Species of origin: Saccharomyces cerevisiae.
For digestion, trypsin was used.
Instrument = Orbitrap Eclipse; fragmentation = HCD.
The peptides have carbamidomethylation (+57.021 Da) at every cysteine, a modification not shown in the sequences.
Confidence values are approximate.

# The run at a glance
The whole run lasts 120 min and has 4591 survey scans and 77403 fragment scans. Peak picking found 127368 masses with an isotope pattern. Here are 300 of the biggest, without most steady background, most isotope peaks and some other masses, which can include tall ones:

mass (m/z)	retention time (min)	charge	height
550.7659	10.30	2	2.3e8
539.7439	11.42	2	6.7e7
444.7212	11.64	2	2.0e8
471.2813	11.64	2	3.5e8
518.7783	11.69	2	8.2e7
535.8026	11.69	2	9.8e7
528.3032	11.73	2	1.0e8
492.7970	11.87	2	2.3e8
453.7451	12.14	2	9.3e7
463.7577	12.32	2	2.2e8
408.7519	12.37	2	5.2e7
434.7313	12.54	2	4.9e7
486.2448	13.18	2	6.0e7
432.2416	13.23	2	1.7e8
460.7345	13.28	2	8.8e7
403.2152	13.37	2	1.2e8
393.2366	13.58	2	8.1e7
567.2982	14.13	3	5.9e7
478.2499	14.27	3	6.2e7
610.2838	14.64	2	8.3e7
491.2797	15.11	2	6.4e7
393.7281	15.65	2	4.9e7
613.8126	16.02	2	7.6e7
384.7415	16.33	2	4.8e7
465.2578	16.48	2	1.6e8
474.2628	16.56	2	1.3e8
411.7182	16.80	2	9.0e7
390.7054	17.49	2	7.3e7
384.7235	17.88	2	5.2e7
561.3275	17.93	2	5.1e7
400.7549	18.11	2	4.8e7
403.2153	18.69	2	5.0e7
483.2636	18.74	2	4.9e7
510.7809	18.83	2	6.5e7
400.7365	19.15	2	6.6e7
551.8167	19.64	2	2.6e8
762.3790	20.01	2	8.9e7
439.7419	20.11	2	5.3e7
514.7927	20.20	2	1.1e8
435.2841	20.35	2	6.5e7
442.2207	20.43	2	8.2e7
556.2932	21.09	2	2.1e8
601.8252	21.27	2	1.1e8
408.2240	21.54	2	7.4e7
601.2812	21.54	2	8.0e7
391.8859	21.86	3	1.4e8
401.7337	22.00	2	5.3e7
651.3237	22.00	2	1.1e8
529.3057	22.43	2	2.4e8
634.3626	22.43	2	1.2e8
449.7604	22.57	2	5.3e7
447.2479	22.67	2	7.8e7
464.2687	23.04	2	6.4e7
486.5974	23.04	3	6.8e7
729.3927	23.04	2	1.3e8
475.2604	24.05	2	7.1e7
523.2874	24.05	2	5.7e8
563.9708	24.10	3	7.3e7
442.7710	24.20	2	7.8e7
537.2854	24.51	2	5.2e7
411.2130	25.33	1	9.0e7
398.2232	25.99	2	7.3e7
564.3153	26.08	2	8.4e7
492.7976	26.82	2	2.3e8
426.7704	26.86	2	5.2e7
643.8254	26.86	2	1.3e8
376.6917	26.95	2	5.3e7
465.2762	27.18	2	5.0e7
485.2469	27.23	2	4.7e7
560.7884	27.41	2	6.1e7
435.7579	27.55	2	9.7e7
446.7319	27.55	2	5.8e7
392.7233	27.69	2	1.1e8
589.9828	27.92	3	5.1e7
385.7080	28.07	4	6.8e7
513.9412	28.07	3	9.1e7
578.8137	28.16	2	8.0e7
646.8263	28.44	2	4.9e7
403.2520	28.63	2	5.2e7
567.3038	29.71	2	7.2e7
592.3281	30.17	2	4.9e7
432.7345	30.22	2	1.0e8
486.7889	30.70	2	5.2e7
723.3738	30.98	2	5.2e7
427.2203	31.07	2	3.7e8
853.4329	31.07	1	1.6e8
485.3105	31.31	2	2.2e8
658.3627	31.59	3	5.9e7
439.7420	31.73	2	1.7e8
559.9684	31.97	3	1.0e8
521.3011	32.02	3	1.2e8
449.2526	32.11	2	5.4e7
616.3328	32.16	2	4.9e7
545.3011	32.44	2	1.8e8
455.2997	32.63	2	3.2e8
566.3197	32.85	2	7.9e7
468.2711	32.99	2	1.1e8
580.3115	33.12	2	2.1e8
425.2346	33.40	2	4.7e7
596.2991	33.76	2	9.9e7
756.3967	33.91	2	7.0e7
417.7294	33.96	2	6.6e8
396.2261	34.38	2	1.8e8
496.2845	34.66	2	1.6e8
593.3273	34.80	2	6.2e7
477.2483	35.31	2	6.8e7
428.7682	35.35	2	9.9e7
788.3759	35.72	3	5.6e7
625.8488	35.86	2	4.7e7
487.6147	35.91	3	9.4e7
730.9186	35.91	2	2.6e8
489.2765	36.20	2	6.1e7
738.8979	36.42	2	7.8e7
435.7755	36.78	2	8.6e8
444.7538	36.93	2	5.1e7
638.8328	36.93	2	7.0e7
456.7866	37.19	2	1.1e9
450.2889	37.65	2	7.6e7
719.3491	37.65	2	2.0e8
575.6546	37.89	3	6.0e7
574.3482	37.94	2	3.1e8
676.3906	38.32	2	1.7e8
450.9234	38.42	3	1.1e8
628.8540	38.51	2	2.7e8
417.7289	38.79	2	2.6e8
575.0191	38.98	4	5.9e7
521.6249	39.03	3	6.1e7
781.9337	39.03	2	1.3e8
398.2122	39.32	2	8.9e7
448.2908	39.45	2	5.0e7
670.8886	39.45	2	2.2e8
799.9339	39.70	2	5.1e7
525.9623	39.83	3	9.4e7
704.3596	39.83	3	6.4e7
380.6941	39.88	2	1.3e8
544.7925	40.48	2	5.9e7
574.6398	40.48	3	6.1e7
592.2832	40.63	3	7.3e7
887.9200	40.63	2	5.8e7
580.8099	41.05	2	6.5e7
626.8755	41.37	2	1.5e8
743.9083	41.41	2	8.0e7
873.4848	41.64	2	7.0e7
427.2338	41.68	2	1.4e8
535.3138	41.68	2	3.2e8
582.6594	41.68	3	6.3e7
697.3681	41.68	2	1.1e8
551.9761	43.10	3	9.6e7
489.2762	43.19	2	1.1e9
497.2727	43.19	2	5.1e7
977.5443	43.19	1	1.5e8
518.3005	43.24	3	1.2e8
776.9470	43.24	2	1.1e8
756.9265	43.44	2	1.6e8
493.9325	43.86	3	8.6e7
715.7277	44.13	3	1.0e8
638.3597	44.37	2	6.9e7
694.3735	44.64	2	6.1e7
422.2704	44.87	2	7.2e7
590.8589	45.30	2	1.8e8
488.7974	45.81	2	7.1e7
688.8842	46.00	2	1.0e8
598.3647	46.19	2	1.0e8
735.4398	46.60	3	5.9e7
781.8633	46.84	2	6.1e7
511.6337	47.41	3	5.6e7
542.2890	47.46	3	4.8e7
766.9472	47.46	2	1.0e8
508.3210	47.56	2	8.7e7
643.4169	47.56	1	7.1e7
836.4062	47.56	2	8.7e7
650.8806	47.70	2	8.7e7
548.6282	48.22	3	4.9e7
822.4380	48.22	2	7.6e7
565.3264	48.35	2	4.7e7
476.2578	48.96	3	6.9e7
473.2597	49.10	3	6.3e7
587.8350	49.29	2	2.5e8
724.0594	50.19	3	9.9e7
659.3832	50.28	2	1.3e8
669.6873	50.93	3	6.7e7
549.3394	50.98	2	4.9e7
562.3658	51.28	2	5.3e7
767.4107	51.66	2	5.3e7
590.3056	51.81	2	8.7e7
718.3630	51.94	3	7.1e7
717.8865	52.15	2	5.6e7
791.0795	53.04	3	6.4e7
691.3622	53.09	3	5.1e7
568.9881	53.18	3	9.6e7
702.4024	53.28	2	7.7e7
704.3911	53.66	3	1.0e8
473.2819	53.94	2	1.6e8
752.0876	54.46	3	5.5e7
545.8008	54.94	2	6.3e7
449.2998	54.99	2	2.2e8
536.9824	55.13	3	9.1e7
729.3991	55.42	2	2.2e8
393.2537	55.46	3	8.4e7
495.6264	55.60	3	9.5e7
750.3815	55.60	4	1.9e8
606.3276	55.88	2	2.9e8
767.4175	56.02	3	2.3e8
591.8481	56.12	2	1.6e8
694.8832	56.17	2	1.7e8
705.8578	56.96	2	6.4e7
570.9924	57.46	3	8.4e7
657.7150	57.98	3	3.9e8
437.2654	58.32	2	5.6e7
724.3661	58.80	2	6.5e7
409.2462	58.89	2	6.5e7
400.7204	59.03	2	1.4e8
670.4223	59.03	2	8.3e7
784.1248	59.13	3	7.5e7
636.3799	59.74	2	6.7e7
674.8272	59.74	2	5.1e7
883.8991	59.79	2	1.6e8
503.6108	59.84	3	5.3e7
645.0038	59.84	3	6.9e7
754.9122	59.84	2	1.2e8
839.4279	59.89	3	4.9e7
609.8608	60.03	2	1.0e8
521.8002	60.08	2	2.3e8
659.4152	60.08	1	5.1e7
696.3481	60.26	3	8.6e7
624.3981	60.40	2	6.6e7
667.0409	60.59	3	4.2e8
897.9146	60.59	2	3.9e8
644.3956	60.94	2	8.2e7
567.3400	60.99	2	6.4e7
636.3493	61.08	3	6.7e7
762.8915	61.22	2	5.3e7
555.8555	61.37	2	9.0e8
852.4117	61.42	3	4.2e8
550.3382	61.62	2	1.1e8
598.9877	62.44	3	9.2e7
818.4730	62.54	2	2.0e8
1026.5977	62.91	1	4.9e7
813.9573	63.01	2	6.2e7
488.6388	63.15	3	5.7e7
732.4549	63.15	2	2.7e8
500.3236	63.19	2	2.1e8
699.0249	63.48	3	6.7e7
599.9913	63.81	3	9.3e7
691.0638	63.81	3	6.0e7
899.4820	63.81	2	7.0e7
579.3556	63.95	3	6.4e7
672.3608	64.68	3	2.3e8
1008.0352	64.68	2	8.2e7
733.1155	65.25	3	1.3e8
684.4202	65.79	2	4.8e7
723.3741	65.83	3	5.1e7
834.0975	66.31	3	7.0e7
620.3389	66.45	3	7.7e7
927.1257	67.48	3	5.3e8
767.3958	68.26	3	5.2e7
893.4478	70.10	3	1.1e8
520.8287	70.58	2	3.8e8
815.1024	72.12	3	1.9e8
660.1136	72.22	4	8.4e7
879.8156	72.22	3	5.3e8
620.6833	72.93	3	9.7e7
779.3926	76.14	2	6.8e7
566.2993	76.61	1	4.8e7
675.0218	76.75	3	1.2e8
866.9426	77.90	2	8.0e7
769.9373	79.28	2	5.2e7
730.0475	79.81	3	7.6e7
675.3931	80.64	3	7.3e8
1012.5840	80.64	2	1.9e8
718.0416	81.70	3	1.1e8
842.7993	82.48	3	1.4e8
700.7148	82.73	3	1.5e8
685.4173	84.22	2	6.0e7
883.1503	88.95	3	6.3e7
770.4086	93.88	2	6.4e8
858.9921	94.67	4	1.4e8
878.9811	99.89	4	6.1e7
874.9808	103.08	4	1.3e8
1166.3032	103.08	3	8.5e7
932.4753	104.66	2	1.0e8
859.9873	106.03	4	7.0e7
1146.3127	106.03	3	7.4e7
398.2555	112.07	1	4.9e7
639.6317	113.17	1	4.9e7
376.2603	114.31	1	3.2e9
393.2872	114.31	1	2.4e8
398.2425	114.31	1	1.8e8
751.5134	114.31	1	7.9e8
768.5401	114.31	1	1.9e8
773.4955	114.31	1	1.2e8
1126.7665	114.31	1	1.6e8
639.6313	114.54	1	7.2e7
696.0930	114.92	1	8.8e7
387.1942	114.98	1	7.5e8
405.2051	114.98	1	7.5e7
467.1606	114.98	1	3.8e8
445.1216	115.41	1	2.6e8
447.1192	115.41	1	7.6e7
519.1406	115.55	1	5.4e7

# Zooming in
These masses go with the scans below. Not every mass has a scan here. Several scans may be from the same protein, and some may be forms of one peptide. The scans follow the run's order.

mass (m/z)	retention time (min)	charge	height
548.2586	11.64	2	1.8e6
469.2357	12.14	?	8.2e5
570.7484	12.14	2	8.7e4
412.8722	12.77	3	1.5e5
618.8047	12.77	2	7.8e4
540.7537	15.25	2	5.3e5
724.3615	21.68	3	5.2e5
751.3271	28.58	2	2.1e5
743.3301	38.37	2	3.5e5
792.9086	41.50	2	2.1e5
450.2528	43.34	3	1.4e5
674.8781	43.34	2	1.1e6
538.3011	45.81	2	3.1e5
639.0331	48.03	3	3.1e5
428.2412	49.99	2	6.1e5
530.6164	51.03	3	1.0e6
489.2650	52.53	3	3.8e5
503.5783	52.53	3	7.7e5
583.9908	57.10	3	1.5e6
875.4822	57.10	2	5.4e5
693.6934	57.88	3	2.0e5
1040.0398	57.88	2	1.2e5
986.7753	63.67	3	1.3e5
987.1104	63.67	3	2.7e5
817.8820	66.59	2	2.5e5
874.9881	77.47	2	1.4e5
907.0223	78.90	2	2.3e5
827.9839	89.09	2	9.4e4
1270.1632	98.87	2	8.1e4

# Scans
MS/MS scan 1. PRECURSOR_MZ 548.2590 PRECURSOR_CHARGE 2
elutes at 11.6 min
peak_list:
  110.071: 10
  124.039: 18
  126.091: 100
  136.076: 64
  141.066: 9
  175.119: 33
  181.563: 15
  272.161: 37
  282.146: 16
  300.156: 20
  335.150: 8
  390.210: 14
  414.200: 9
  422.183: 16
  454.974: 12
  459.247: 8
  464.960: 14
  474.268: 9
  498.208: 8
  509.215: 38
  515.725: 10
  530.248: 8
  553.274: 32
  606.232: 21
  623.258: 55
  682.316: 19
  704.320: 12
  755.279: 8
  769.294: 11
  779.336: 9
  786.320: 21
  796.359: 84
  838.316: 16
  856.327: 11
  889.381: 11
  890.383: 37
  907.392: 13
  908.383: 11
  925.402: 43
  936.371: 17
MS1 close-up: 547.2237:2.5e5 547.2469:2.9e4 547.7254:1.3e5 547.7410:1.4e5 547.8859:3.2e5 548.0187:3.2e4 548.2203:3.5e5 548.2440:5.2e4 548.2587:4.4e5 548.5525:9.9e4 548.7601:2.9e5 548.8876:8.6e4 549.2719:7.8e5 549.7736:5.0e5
Peak annotations: 126.091 [imm. K(ac)-17]; 136.076 [imm. Y]; 175.119 [y1]; 272.161 [a2]; 282.146 [b2-18]; 300.156 [b2]; 390.210 [y3]; 414.200 [b3]; 553.274 [y4]; 682.316 [y5]; 779.336 [y6-17]; 796.359 [y6]; 907.392 [y7-18]; 908.383 [y7-17]; 925.402 [y7]
Likeliest peptide: K[Acetyl]ENEYTNR (almost certain, 98%)

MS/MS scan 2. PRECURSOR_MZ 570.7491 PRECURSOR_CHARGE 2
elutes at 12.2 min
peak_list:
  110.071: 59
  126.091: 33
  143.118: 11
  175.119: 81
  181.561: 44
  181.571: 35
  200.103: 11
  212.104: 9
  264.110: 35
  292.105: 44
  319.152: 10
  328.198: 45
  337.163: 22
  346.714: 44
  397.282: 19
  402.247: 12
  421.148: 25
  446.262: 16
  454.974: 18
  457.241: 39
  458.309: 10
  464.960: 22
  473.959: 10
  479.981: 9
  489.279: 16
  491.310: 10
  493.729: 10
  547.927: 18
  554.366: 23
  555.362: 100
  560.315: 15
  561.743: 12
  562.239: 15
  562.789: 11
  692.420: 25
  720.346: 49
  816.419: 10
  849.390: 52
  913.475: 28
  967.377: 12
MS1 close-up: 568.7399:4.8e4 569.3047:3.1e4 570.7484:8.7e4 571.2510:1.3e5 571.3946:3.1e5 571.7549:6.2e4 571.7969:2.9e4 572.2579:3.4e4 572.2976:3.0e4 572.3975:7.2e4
Peak annotations: nothing assigned
Likeliest peptide: no reliable match

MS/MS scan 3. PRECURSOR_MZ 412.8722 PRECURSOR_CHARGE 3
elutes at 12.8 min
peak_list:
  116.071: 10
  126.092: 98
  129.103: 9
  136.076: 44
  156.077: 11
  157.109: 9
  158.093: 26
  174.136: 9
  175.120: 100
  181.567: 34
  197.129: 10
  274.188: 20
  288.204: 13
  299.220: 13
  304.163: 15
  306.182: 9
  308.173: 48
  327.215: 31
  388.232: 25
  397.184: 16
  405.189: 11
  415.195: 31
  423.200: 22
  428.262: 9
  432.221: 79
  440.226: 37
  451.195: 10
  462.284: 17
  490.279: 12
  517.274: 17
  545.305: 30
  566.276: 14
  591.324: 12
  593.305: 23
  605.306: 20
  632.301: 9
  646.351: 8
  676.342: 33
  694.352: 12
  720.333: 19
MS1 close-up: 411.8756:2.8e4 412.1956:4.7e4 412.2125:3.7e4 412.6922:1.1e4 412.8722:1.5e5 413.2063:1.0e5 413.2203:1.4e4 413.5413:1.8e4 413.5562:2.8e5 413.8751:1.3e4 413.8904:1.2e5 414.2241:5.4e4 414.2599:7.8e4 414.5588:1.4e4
Peak annotations: 126.092 [imm. K(ac)-17]; 136.076 [imm. Y]; 157.109 [y1-18]; 158.093 [y1-17]; 175.120 [y1]; 274.188 [y2]; 299.220 [a2]; 327.215 [b2]; 388.232 [y3]; 462.284 [a3]; 490.279 [b3]; 517.274 [y4]; 605.306 [b4]; 632.301 [y5]; 720.333 [b5]
Likeliest peptide: RK[Acetyl]YDDENVR (almost certain, 99%)

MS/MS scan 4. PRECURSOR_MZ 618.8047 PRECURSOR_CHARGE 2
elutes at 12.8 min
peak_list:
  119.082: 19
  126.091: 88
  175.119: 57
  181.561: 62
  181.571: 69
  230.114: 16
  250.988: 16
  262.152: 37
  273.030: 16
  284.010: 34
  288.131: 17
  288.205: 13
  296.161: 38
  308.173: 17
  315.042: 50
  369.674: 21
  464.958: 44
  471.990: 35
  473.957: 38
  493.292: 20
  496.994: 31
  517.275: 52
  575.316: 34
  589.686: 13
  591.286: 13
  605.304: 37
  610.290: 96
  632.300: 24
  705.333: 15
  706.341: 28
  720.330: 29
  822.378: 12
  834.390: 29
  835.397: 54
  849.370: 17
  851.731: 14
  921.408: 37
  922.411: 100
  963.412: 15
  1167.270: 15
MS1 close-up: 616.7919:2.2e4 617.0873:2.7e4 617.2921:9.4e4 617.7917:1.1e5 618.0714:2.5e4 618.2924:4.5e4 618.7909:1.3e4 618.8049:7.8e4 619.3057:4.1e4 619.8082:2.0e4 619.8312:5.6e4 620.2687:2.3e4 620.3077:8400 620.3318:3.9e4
The same neutral mass as scan 3, in a different charge state and at about the same time. Recurring here: that scan's b4, b5, y1, y4 and y5.
Peak annotations: 126.091 [imm. K(ac)-17]; 175.119 [y1]; 517.275 [y4]; 605.304 [b4]; 610.290 [precursor-17^2]; 632.300 [y5]; 720.330 [b5]; 849.370 [b6]; 963.412 [b7]
Likeliest peptide: RK[Acetyl]YDDENVR (almost certain, 99%)

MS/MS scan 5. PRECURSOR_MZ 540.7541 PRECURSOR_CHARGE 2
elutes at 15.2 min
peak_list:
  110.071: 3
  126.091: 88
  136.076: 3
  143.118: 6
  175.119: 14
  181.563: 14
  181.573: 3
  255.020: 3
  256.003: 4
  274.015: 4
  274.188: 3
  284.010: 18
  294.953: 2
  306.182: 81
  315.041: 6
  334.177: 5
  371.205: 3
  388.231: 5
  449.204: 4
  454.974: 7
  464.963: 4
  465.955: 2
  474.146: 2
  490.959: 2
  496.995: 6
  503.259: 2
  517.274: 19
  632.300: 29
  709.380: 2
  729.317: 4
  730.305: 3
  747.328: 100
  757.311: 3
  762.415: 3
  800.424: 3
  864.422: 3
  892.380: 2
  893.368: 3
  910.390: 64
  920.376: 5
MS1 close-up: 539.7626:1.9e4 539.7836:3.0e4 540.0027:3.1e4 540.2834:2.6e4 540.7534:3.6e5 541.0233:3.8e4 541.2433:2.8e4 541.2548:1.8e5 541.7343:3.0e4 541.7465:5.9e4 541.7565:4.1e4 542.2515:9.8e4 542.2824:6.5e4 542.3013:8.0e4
Compared with scan 3, this peptide measures about 156.10 Da lighter. The peaks in common include that scan's y1, y2, y3, y4 and y5. Shifted by that mass: that scan's b3 to 334.177 (b2 here), b4 to 449.204 (b3 here).
Peak annotations: 126.091 [imm. K(ac)-17]; 136.076 [imm. Y]; 143.118 [a1]; 175.119 [y1]; 274.188 [y2]; 306.182 [a2]; 334.177 [b2]; 371.205 [y3-17]; 388.231 [y3]; 449.204 [b3]; 474.146 [internal DDEN]; 517.274 [y4]; 632.300 [y5]; 729.317 [y6-18]; 730.305 [y6-17]; 747.328 [y6]; 892.380 [y7-18]; 893.368 [y7-17]; 910.390 [y7]
Likeliest peptide: K[Acetyl]YDDENVR (almost certain, 99%)

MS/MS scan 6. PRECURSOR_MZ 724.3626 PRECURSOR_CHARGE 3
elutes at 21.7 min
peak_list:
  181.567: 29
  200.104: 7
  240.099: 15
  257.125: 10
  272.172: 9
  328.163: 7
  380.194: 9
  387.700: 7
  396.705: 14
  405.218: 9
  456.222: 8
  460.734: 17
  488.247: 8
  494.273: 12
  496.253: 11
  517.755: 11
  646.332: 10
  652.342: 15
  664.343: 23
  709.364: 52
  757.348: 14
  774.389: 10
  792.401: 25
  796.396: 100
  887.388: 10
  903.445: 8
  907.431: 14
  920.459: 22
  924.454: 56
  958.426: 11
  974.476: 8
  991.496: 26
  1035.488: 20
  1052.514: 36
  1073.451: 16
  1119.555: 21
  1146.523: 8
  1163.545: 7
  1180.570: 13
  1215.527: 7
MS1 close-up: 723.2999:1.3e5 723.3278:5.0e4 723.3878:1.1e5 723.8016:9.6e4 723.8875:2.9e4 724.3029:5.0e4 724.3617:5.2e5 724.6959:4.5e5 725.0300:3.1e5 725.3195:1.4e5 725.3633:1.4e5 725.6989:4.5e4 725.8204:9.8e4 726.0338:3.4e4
Peak annotations: 200.104 [internal QA]; 257.125 [internal QQ]; 328.163 [internal QQA]; 380.194 [b3]; 387.700 [b6-18^2]; 396.705 [b6^2]; 456.222 [internal QQAQ]; 460.734 [b7^2]; 494.273 [y4]; 496.253 [b8^2]; 517.755 [y10-18^2]; 646.332 [b5-18]; 652.342 [y6]; 664.343 [b5]; 709.364 [y7]; 774.389 [b6-18]; 792.401 [b6]; 796.396 [y8]; 907.431 [y9-17]; 920.459 [b7]; 924.454 [y9]; 974.476 [b8-17]; 991.496 [b8]; 1035.488 [y10-17]; 1052.514 [y10]; 1119.555 [b9]; 1163.545 [y11-17]; 1180.570 [y11]
Likeliest peptide: ELHNK[Acetyl]QQAQQQSGGTAFTR (almost certain, 99%)

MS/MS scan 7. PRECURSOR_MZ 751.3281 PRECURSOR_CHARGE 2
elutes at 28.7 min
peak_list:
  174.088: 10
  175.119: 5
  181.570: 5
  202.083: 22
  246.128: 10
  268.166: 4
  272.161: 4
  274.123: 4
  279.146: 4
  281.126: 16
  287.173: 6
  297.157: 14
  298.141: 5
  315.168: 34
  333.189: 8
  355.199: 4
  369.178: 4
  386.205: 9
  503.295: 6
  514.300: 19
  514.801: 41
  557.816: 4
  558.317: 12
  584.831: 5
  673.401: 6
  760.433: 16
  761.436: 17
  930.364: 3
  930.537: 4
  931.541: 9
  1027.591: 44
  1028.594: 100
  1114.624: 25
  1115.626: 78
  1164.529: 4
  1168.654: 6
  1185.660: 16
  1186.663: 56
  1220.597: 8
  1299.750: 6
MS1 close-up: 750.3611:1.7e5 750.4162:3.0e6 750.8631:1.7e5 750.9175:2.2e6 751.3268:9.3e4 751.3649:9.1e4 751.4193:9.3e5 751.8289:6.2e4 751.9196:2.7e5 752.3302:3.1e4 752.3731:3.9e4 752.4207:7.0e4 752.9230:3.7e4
Peak annotations: 175.119 [y1]; 246.128 [a2]; 274.123 [b2]; 930.364 [y8]; 1164.529 [y11-64]
Likeliest peptide: CIAQVDGTYM[Oxidation]DGR (highly likely, 90%)

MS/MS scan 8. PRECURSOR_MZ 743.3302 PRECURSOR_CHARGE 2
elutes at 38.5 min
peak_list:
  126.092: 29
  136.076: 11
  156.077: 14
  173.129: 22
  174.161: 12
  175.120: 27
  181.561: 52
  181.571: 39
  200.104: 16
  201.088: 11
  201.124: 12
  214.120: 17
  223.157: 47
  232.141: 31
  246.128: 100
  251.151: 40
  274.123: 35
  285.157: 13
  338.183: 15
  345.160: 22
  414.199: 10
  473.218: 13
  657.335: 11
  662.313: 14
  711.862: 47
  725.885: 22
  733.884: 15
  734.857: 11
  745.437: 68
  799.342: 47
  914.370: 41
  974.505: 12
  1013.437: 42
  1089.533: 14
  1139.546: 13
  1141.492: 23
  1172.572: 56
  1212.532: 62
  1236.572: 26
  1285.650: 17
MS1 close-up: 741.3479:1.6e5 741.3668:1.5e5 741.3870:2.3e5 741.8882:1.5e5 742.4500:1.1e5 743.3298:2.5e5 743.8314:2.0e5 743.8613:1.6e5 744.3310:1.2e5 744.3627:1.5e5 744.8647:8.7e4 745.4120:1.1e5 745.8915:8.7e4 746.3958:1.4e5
Against scan 7, the neutral mass is about 16.00 Da lighter. Shared peaks include that scan's b2 and y1. Moved by the same mass: scan 7's y8 to 914.370.
Peak annotations: 136.076 [imm. Y]; 175.120 [y1]; 200.104 [internal AQ]; 232.141 [y2]; 246.128 [a2]; 274.123 [b2]; 345.160 [b3]; 414.199 [internal AQVD]; 473.218 [b4]; 799.342 [y7]; 914.370 [y8]; 1013.437 [y9]; 1141.492 [y10]; 1212.532 [y11]
Likeliest peptide: CIAQVDGTYMDGR (almost certain, 99%)

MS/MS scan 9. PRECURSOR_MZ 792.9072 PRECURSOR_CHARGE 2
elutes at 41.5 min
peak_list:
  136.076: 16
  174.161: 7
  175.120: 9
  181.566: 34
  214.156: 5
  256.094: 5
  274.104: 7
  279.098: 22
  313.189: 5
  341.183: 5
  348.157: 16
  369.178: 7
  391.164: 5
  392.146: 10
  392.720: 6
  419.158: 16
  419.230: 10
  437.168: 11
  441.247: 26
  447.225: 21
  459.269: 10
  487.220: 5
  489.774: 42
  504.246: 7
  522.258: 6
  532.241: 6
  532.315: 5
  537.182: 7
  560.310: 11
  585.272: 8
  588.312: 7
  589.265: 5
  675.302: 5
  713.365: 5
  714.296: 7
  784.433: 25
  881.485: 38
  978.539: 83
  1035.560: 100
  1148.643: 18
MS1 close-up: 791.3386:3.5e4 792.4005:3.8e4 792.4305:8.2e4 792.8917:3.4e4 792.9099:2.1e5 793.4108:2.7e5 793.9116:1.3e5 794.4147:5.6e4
Peak annotations: 136.076 [imm. Y]; 175.120 [y1]; 256.094 [internal DGT-18]; 274.104 [internal DGT]; 279.098 [b2]; 419.158 [b4-18]; 437.168 [b4]; 441.247 [y7^2]; 459.269 [y3]; 489.774 [y8^2]; 532.241 [b5-18]; 588.312 [y4]; 589.265 [b6-18]; 784.433 [y6]; 881.485 [y7]; 978.539 [y8]; 1035.560 [y9]; 1148.643 [y10]
Likeliest peptide: YDGTLGPPPVENK[Acetyl]R (almost certain, 99%)

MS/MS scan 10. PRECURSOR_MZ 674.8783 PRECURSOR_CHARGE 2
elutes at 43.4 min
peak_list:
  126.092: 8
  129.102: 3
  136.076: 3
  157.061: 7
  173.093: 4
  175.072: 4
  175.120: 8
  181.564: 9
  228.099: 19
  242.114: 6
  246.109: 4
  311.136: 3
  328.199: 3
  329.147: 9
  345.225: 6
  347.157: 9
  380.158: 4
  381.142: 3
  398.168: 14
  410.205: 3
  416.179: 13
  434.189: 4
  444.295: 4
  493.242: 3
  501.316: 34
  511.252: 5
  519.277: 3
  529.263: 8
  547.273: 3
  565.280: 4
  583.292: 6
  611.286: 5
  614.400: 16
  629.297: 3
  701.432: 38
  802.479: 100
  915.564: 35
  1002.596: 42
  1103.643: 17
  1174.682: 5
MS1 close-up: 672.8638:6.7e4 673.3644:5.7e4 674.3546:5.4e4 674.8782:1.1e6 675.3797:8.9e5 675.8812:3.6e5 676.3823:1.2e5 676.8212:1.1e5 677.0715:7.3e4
Peak annotations: 126.092 [imm. K(ac)-17]; 157.061 [b2-18]; 173.093 [internal AT]; 175.072 [b2]; 175.120 [y1]; 228.099 [b3-18]; 246.109 [b3]; 328.199 [y2-17]; 329.147 [b4-18]; 345.225 [y2]; 347.157 [b4]; 416.179 [b5-18]; 434.189 [b5]; 444.295 [y3]; 501.316 [y4]; 519.277 [a6]; 529.263 [b6-18]; 547.273 [b6]; 614.400 [y5]; 701.432 [y6]; 802.479 [y7]; 915.564 [y8]; 1002.596 [y9]; 1103.643 [y10]; 1174.682 [y11]
Likeliest peptide: SSATSITSLGVK[Acetyl]R (almost certain, 99%)

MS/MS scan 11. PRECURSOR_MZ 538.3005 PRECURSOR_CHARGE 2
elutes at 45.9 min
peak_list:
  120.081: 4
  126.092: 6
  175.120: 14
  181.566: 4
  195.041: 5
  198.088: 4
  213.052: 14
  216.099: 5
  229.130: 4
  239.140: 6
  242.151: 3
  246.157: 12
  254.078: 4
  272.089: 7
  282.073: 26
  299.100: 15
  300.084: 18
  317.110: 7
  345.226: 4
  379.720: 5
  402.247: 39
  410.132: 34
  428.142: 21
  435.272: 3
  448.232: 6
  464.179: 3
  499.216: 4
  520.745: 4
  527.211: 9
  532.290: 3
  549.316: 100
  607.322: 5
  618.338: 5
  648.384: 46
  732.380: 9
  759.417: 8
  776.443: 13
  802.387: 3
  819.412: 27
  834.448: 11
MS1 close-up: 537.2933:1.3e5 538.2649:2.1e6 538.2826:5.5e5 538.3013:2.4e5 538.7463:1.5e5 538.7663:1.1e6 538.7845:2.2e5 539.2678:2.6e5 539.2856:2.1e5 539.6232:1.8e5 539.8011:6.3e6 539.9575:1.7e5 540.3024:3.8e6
Peak annotations: 120.081 [imm. F]; 126.092 [imm. K(ac)-17]; 175.120 [y1]; 242.151 [b2]; 607.322 [y4]; 834.448 [y6]
Likeliest peptide: LQNIFK[Acetyl]DR (highly likely, 90%)

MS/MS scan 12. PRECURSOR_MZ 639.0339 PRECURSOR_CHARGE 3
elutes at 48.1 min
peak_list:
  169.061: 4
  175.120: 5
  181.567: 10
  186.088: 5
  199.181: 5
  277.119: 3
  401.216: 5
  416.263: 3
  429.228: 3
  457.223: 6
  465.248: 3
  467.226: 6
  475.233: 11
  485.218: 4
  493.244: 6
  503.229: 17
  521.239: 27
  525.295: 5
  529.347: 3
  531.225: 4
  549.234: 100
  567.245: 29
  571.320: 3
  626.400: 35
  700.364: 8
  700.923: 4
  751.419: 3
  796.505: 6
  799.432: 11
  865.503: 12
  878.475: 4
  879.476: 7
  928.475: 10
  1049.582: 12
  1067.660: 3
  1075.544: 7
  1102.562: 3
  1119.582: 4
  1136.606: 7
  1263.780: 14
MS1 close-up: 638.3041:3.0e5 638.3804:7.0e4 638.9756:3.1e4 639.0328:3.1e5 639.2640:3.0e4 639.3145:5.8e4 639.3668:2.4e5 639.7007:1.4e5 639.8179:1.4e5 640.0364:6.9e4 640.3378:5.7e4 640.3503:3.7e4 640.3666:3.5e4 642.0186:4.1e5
Peak annotations: 169.061 [b2-17]; 175.120 [y1]; 186.088 [b2]; 416.263 [y3]; 467.226 [internal SLEH]; 529.347 [y4]; 626.400 [y5]; 700.923 [y11^2]; 796.505 [y6]; 865.503 [y14^2]; 1067.660 [y8]; 1102.562 [b10-17]; 1119.582 [b10]; 1263.780 [y10]
Likeliest peptide: GQSLEHPVTK[Acetyl]K[Acetyl]PLQLR (highly likely, 85%)

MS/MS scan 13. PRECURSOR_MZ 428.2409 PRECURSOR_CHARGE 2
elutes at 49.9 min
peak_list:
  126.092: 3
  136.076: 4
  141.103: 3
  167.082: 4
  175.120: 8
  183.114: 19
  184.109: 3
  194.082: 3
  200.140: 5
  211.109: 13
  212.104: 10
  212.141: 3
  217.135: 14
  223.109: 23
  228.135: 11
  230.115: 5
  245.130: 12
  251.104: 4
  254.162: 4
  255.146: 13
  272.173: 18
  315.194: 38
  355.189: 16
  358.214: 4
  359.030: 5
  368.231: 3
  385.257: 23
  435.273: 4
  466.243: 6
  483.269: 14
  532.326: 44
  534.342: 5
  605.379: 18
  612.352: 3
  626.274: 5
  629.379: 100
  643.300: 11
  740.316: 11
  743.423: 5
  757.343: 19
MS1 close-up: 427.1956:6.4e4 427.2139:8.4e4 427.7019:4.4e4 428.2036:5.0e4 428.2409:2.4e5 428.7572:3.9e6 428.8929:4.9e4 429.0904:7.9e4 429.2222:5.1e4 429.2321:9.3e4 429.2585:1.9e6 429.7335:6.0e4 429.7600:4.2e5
Peak annotations: 136.076 [imm. Y]; 175.120 [y1]; 223.109 [a2]; 251.104 [b2]; 435.273 [y3]; 534.342 [y4]; 605.379 [y5]
Likeliest peptide: SYAVLFR (highly likely, 90%)

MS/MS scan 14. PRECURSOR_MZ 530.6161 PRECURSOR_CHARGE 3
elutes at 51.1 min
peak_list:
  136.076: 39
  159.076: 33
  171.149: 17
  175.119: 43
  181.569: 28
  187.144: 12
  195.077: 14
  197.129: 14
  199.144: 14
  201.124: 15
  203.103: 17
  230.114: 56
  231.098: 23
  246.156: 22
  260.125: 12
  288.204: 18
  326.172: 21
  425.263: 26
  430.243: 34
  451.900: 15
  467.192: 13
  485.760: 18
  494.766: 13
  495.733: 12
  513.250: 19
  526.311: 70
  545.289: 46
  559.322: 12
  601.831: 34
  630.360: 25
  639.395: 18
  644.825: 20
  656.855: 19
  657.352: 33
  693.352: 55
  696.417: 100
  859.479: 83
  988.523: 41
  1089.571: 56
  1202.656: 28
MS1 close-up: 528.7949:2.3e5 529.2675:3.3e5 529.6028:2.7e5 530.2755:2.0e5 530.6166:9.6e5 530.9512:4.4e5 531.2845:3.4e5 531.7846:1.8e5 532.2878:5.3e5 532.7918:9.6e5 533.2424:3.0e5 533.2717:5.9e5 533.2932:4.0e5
Peak annotations: 136.076 [imm. Y]; 159.076 [b2]; 175.119 [y1]; 203.103 [internal TE-28]; 230.114 [internal TQ]; 231.098 [internal TE]; 260.125 [b3]; 288.204 [y2]; 425.263 [y3]; 430.243 [y7^2]; 485.760 [y8-18^2]; 494.766 [y8^2]; 526.311 [y4]; 545.289 [y9^2]; 601.831 [y10^2]; 639.395 [y5]; 656.855 [y11-18^2]; 657.352 [y11-17^2]; 696.417 [y6]; 859.479 [y7]; 988.523 [y8]; 1089.571 [y9]; 1202.656 [y10]
Likeliest peptide: SATQLTEYGLTHLR (almost certain, 99%)

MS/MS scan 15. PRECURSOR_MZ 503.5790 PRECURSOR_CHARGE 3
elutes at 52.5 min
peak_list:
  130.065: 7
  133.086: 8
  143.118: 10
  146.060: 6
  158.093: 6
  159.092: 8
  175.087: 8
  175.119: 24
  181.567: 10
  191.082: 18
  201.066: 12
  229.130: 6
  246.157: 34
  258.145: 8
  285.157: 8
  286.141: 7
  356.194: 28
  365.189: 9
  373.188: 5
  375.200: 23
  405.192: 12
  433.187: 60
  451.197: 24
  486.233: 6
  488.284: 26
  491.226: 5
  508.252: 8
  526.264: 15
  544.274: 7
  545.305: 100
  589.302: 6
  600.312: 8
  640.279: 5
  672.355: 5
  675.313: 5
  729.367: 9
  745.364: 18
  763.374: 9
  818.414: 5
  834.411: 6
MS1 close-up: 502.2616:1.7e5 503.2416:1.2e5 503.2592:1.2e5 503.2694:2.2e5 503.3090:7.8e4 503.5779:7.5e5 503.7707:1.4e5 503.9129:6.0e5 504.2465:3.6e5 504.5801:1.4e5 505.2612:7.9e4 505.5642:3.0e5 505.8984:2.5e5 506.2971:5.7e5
Peak annotations: nothing assigned
Likeliest peptide: not identified

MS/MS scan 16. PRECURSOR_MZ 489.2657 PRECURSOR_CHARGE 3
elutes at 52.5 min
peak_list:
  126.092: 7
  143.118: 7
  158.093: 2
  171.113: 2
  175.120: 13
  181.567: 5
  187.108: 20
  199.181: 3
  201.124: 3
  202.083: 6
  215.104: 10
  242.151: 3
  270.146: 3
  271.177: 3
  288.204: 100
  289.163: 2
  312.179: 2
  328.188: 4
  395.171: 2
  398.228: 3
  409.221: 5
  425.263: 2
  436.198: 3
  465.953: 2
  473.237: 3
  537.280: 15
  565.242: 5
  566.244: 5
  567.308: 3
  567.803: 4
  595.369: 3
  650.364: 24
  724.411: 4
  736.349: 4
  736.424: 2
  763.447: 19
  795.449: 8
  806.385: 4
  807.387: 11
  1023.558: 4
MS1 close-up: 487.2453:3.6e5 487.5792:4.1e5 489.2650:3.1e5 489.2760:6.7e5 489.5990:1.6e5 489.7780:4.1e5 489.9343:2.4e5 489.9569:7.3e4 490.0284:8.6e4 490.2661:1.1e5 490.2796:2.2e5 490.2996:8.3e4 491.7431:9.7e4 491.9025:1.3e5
Peak annotations: 126.092 [imm. K(ac)-17]; 143.118 [imm. K(ac)]; 158.093 [y1-17]; 175.120 [y1]; 202.083 [b2]; 312.179 [y2]; 398.228 [y6^2]; 425.263 [y3]; 567.308 [y9-18^2]; 567.803 [y9-17^2]; 595.369 [y4]; 724.411 [y5]; 795.449 [y6]; 1023.558 [y8]
Likeliest peptide: SNIQDIAEK[Acetyl]LHR (almost certain, 99%)

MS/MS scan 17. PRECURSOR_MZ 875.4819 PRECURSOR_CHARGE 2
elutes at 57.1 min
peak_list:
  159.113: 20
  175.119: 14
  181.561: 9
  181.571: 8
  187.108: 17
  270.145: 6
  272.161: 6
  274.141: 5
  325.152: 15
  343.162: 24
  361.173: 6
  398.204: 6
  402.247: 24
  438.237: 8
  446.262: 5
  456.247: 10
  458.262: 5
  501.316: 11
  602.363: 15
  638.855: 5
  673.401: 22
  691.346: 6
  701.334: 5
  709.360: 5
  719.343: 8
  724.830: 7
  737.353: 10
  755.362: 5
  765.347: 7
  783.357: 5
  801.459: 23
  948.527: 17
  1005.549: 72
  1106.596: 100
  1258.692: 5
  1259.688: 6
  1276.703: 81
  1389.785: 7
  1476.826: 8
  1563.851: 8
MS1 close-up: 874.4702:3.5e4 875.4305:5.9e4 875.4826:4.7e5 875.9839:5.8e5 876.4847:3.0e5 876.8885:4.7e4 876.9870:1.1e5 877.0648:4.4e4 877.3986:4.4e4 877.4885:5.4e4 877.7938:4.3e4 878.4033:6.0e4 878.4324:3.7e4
Peak annotations: 159.113 [a2]; 175.119 [y1]; 187.108 [b2]; 272.161 [internal K[Acetyl]T]; 274.141 [b3]; 343.162 [b4-18]; 361.173 [b4]; 402.247 [y3]; 456.247 [b5-18]; 458.262 [internal SSIK[Acetyl]]; 501.316 [y4]; 602.363 [y5]; 638.855 [y11^2]; 673.401 [y6]; 801.459 [y7]; 948.527 [y8]; 1005.549 [y9]; 1106.596 [y10]; 1258.692 [y11-18]; 1259.688 [y11-17]; 1276.703 [y11]; 1389.785 [y12]; 1476.826 [y13]; 1563.851 [y14]
Likeliest peptide: SVSSIK[Acetyl]TGFQATVGK[Acetyl]R (highly likely, 90%)

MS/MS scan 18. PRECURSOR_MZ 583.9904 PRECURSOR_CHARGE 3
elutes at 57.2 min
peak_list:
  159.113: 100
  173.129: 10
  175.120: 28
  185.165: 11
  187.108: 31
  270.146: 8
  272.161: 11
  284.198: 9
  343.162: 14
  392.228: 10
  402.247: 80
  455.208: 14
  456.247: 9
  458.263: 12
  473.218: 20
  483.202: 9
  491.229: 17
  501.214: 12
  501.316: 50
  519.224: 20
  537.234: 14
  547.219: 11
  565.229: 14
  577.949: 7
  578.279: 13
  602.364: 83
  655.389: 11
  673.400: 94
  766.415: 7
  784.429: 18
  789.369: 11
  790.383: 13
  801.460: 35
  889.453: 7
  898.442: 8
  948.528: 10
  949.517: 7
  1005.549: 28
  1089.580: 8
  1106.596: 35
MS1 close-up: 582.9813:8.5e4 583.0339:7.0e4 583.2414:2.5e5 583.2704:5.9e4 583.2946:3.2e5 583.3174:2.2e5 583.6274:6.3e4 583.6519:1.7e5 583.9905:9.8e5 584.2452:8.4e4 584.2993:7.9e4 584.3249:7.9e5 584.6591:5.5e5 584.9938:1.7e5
Same neutral mass as scan 17, at another charge and at about the same time. Shared peaks include scan 17's y3, y4, y5, y6, y7, y8, y9 and y10.
Peak annotations: 159.113 [a2]; 175.120 [y1]; 187.108 [b2]; 272.161 [internal K[Acetyl]T]; 284.198 [internal IK[Acetyl]]; 343.162 [b4-18]; 392.228 [y7-18^2]; 402.247 [y3]; 456.247 [b5-18]; 458.263 [internal SSIK[Acetyl]]; 501.316 [y4]; 602.364 [y5]; 655.389 [y6-18]; 673.400 [y6]; 784.429 [b8-18]; 801.460 [y7]; 948.528 [y8]; 1005.549 [y9]; 1089.580 [y10-17]; 1106.596 [y10]
Likeliest peptide: SVSSIK[Acetyl]TGFQATVGK[Acetyl]R (highly likely, 90%)

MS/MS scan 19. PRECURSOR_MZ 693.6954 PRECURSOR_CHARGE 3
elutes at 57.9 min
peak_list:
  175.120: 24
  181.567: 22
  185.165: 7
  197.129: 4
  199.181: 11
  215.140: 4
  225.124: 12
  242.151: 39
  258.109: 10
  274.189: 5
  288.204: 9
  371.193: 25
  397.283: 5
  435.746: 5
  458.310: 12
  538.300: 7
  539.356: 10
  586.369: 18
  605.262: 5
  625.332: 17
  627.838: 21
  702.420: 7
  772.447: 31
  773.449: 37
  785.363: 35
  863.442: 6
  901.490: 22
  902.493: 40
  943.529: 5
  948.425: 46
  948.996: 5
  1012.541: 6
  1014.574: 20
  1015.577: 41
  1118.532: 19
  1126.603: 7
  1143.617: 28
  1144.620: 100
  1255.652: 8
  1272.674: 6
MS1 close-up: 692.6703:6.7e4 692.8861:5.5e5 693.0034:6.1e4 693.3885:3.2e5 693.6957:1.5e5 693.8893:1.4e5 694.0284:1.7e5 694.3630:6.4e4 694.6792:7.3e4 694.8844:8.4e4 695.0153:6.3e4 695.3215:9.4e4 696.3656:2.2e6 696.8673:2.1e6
Peak annotations: 175.120 [y1]; 199.181 [a2]; 288.204 [y2]; 397.283 [b3]; 538.300 [y4]; 539.356 [b5]; 625.332 [y5]; 702.420 [b6]; 785.363 [y6]; 943.529 [b9-18]; 948.425 [y7]; 1118.532 [y8]
Likeliest peptide: LIK[Acetyl]AAYGTTK[Acetyl]YCSSYLR (highly likely, 85%)

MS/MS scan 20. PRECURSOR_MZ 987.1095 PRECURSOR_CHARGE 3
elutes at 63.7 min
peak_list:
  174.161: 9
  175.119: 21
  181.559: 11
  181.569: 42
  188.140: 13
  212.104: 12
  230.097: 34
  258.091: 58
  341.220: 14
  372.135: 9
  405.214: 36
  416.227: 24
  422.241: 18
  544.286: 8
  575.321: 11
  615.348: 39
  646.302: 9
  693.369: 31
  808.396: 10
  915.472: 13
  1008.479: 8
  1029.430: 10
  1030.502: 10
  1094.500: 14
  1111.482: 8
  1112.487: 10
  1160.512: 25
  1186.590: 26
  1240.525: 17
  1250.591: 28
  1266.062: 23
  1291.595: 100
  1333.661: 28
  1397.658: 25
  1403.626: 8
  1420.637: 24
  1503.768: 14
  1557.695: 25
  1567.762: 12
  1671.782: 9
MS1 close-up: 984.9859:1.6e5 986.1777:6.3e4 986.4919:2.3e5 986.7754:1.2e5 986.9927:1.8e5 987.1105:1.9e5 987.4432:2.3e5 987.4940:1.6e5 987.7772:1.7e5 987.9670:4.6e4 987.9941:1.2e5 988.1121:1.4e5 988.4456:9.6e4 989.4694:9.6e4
Peak annotations: 175.119 [y1]; 372.135 [internal CPN]; 646.302 [y11^2]; 693.369 [y5]; 808.396 [y6]; 1008.479 [y8]; 1160.512 [y19^2]; 1266.062 [y21^2]; 1291.595 [y11]; 1420.637 [y12]; 1557.695 [y13]
Likeliest peptide: GLPCPNPNCMFLHEPGEEADSFNK[Acetyl]R isolated at M+1 (highly likely, 90%)

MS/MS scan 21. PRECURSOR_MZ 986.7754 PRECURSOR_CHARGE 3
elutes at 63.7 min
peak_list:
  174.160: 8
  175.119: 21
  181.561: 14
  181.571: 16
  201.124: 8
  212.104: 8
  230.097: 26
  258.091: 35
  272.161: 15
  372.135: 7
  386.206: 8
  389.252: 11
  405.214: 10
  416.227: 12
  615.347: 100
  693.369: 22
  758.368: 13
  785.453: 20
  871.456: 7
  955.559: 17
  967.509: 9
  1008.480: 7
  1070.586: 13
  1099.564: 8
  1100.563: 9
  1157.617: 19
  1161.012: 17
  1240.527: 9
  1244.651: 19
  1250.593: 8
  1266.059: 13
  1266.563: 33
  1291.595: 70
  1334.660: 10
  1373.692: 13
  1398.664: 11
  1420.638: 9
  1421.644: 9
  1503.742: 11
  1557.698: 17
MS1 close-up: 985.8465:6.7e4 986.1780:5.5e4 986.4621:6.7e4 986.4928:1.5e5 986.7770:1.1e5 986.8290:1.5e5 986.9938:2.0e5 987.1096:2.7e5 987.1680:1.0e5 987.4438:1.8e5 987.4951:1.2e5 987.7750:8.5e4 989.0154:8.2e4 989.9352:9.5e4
Peak annotations: 175.119 [y1]; 372.135 [internal CPN]; 693.369 [y5]; 1008.480 [y8]; 1266.059 [y21^2]; 1266.563 [y21^2+i]; 1291.595 [y11]; 1420.638 [y12]; 1421.644 [y12+i]; 1557.698 [y13]
Likeliest peptide: GLPCPNPNCMFLHEPGEEADSFNK[Acetyl]R (highly likely, 90%)

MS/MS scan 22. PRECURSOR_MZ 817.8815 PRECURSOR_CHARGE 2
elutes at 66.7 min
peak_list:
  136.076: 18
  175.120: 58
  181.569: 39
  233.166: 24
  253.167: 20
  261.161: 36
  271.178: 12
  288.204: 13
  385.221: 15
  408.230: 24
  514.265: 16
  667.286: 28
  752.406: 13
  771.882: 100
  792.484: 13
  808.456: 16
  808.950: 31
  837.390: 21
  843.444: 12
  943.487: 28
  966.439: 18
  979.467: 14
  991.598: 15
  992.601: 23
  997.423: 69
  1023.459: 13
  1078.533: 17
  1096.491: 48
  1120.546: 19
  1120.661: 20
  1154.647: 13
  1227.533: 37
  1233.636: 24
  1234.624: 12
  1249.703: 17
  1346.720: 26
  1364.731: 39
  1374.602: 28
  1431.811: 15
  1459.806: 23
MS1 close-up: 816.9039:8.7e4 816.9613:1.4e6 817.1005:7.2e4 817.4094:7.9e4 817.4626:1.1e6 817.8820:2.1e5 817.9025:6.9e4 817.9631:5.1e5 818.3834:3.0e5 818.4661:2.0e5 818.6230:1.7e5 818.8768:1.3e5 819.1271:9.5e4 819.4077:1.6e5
Peak annotations: 175.120 [y1]; 233.166 [a2]; 261.161 [b2]; 408.230 [b3]; 667.286 [y6]; 837.390 [y7]; 997.423 [y8]; 1096.491 [y9]; 1227.533 [y10]; 1374.602 [y11]
Likeliest peptide: LFFMVCK[Acetyl]SCGSTR (almost certain, 99%)

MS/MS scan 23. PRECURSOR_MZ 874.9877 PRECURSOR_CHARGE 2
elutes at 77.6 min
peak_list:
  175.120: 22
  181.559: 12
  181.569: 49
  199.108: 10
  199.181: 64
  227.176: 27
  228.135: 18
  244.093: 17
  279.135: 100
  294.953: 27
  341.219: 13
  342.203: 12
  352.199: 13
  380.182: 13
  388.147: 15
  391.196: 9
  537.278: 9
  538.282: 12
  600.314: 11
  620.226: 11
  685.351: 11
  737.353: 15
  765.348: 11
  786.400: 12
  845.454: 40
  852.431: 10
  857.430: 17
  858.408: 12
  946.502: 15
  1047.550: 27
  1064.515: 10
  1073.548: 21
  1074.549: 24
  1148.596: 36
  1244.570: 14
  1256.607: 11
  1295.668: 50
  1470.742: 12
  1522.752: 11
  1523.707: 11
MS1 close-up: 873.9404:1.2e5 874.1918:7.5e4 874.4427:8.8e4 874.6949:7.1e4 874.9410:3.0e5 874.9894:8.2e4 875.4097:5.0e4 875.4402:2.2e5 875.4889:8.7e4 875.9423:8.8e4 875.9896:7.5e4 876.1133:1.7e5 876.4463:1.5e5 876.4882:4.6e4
Peak annotations: 175.120 [y1]; 199.181 [a2]; 227.176 [b2]; 341.219 [internal LGK[Acetyl]]; 391.196 [y3]; 845.454 [y7]; 946.502 [y8]; 1047.550 [y9]; 1148.596 [y10]; 1295.668 [y11]
Likeliest peptide: LLGK[Acetyl]FTTTPIMITDR (almost certain, 99%)

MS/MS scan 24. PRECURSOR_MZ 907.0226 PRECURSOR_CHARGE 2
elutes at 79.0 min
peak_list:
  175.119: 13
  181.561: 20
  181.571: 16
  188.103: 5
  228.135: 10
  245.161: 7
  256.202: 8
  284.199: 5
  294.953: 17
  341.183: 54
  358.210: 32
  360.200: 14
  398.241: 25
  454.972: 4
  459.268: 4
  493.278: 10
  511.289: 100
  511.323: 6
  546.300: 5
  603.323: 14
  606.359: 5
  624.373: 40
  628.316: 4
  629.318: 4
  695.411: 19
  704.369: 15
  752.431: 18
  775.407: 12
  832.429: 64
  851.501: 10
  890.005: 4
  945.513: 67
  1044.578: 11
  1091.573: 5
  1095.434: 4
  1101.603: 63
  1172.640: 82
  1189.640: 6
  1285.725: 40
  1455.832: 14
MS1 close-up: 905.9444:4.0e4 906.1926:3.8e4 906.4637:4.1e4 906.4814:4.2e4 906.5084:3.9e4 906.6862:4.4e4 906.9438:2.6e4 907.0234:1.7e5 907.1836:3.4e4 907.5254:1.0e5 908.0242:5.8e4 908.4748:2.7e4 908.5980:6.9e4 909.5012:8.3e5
Peak annotations: nothing assigned
Likeliest peptide: unknown

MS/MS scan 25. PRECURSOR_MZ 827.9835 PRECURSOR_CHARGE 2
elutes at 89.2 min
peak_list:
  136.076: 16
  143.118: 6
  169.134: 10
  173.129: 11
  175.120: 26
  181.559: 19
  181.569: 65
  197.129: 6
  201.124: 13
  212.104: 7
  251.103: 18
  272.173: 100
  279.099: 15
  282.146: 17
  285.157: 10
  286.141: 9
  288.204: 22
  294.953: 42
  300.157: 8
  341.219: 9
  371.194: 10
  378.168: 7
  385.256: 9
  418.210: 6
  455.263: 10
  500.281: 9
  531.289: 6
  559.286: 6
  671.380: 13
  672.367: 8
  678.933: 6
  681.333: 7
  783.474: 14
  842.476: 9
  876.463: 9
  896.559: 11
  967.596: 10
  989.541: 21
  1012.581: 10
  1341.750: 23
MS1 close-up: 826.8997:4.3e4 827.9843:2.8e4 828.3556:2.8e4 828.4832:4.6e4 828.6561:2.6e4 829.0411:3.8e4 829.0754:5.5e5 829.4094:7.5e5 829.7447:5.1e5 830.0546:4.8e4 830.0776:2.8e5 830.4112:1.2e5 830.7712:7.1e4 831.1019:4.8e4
Peak annotations: 136.076 [imm. Y]; 173.129 [a2]; 175.120 [y1]; 201.124 [b2]; 212.104 [internal PGG]; 288.204 [y2]; 500.281 [y4]; 559.286 [internal PGGYAL]; 671.380 [y13^2]; 783.474 [y7]; 896.559 [y8]; 967.596 [y9]; 1341.750 [y13]
Likeliest peptide: SIIPGGYALAIVPDLR (almost certain, 99%)

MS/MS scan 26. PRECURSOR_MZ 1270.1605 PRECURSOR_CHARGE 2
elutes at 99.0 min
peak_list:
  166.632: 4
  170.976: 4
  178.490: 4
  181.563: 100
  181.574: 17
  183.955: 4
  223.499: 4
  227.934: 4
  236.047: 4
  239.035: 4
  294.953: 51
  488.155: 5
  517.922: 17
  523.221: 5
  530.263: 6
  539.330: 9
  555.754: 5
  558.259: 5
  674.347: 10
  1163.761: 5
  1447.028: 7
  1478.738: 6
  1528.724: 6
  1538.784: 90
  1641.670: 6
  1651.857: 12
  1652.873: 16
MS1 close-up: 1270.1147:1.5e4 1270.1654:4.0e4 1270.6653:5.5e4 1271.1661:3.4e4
Peak annotations: nothing assigned
Likeliest peptide: no confident match

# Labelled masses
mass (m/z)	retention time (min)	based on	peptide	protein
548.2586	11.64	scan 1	K[Acetyl]ENEYTNR	MOT2
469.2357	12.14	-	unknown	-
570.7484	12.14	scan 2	unknown	-
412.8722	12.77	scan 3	RK[Acetyl]YDDENVR	MOT2
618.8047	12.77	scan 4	RK[Acetyl]YDDENVR	MOT2
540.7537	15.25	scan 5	K[Acetyl]YDDENVR	MOT2
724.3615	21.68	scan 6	ELHNK[Acetyl]QQAQQQSGGTAFTR	MOT2
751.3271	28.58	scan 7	CIAQVDGTYM[Oxidation]DGR	MOT2
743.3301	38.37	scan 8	CIAQVDGTYMDGR	MOT2
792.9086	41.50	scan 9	YDGTLGPPPVENK[Acetyl]R	MRPS35
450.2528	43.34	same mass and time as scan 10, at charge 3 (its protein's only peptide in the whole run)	SSATSITSLGVK[Acetyl]R	AUR1 (rests on one peptide)
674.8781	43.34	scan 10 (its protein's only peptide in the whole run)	SSATSITSLGVK[Acetyl]R	AUR1 (rests on one peptide)
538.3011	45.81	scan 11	LQNIFK[Acetyl]DR	MRPS35
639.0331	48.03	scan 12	GQSLEHPVTK[Acetyl]K[Acetyl]PLQLR	MRPS35
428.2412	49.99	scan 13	SYAVLFR	YGL082W
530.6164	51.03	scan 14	SATQLTEYGLTHLR	YGL082W
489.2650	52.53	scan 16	SNIQDIAEK[Acetyl]LHR	SUI3
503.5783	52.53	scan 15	unknown	-
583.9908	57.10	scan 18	SVSSIK[Acetyl]TGFQATVGK[Acetyl]R	SUI3
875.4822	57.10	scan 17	SVSSIK[Acetyl]TGFQATVGK[Acetyl]R	SUI3
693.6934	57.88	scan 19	LIK[Acetyl]AAYGTTK[Acetyl]YCSSYLR	MOT2
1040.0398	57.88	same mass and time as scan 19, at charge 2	LIK[Acetyl]AAYGTTK[Acetyl]YCSSYLR	MOT2
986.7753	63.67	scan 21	GLPCPNPNCMFLHEPGEEADSFNK[Acetyl]R	MOT2
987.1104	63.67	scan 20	GLPCPNPNCMFLHEPGEEADSFNK[Acetyl]R isolated at M+1	MOT2
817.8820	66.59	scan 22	LFFMVCK[Acetyl]SCGSTR	SUI3
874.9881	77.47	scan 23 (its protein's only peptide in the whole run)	LLGK[Acetyl]FTTTPIMITDR	MGA2 (rests on one peptide)
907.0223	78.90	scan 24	unknown	-
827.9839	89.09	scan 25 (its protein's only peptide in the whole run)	SIIPGGYALAIVPDLR	YBR225W (rests on one peptide)
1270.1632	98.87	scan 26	unknown	-

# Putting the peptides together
- Scans 1, 3, 4, 5, 6, 7, 8, 19, 20 and 21: 7 peptides of General negative regulator of transcription subunit 4 (MOT2, P34909). These scans cover residues 79-87, 118-125 and 211-284 of its 587 residues.
- Scans 9, 11 and 12: 3 peptides of Small ribosomal subunit protein mS45 (MRPS35, P53292). These scans cover residues 95-132 of its 345 residues.
- Scans 13 and 14: 2 peptides of Uncharacterized protein YGL082W (YGL082W, P53155). These scans cover residues 187-200 and 207-213 of its 381 residues.
- Scans 16, 17, 18 and 22: 3 peptides of Eukaryotic translation initiation factor 2 subunit beta (SUI3, P09064). These scans cover residues 175-186 and 254-282 of its 285 residues.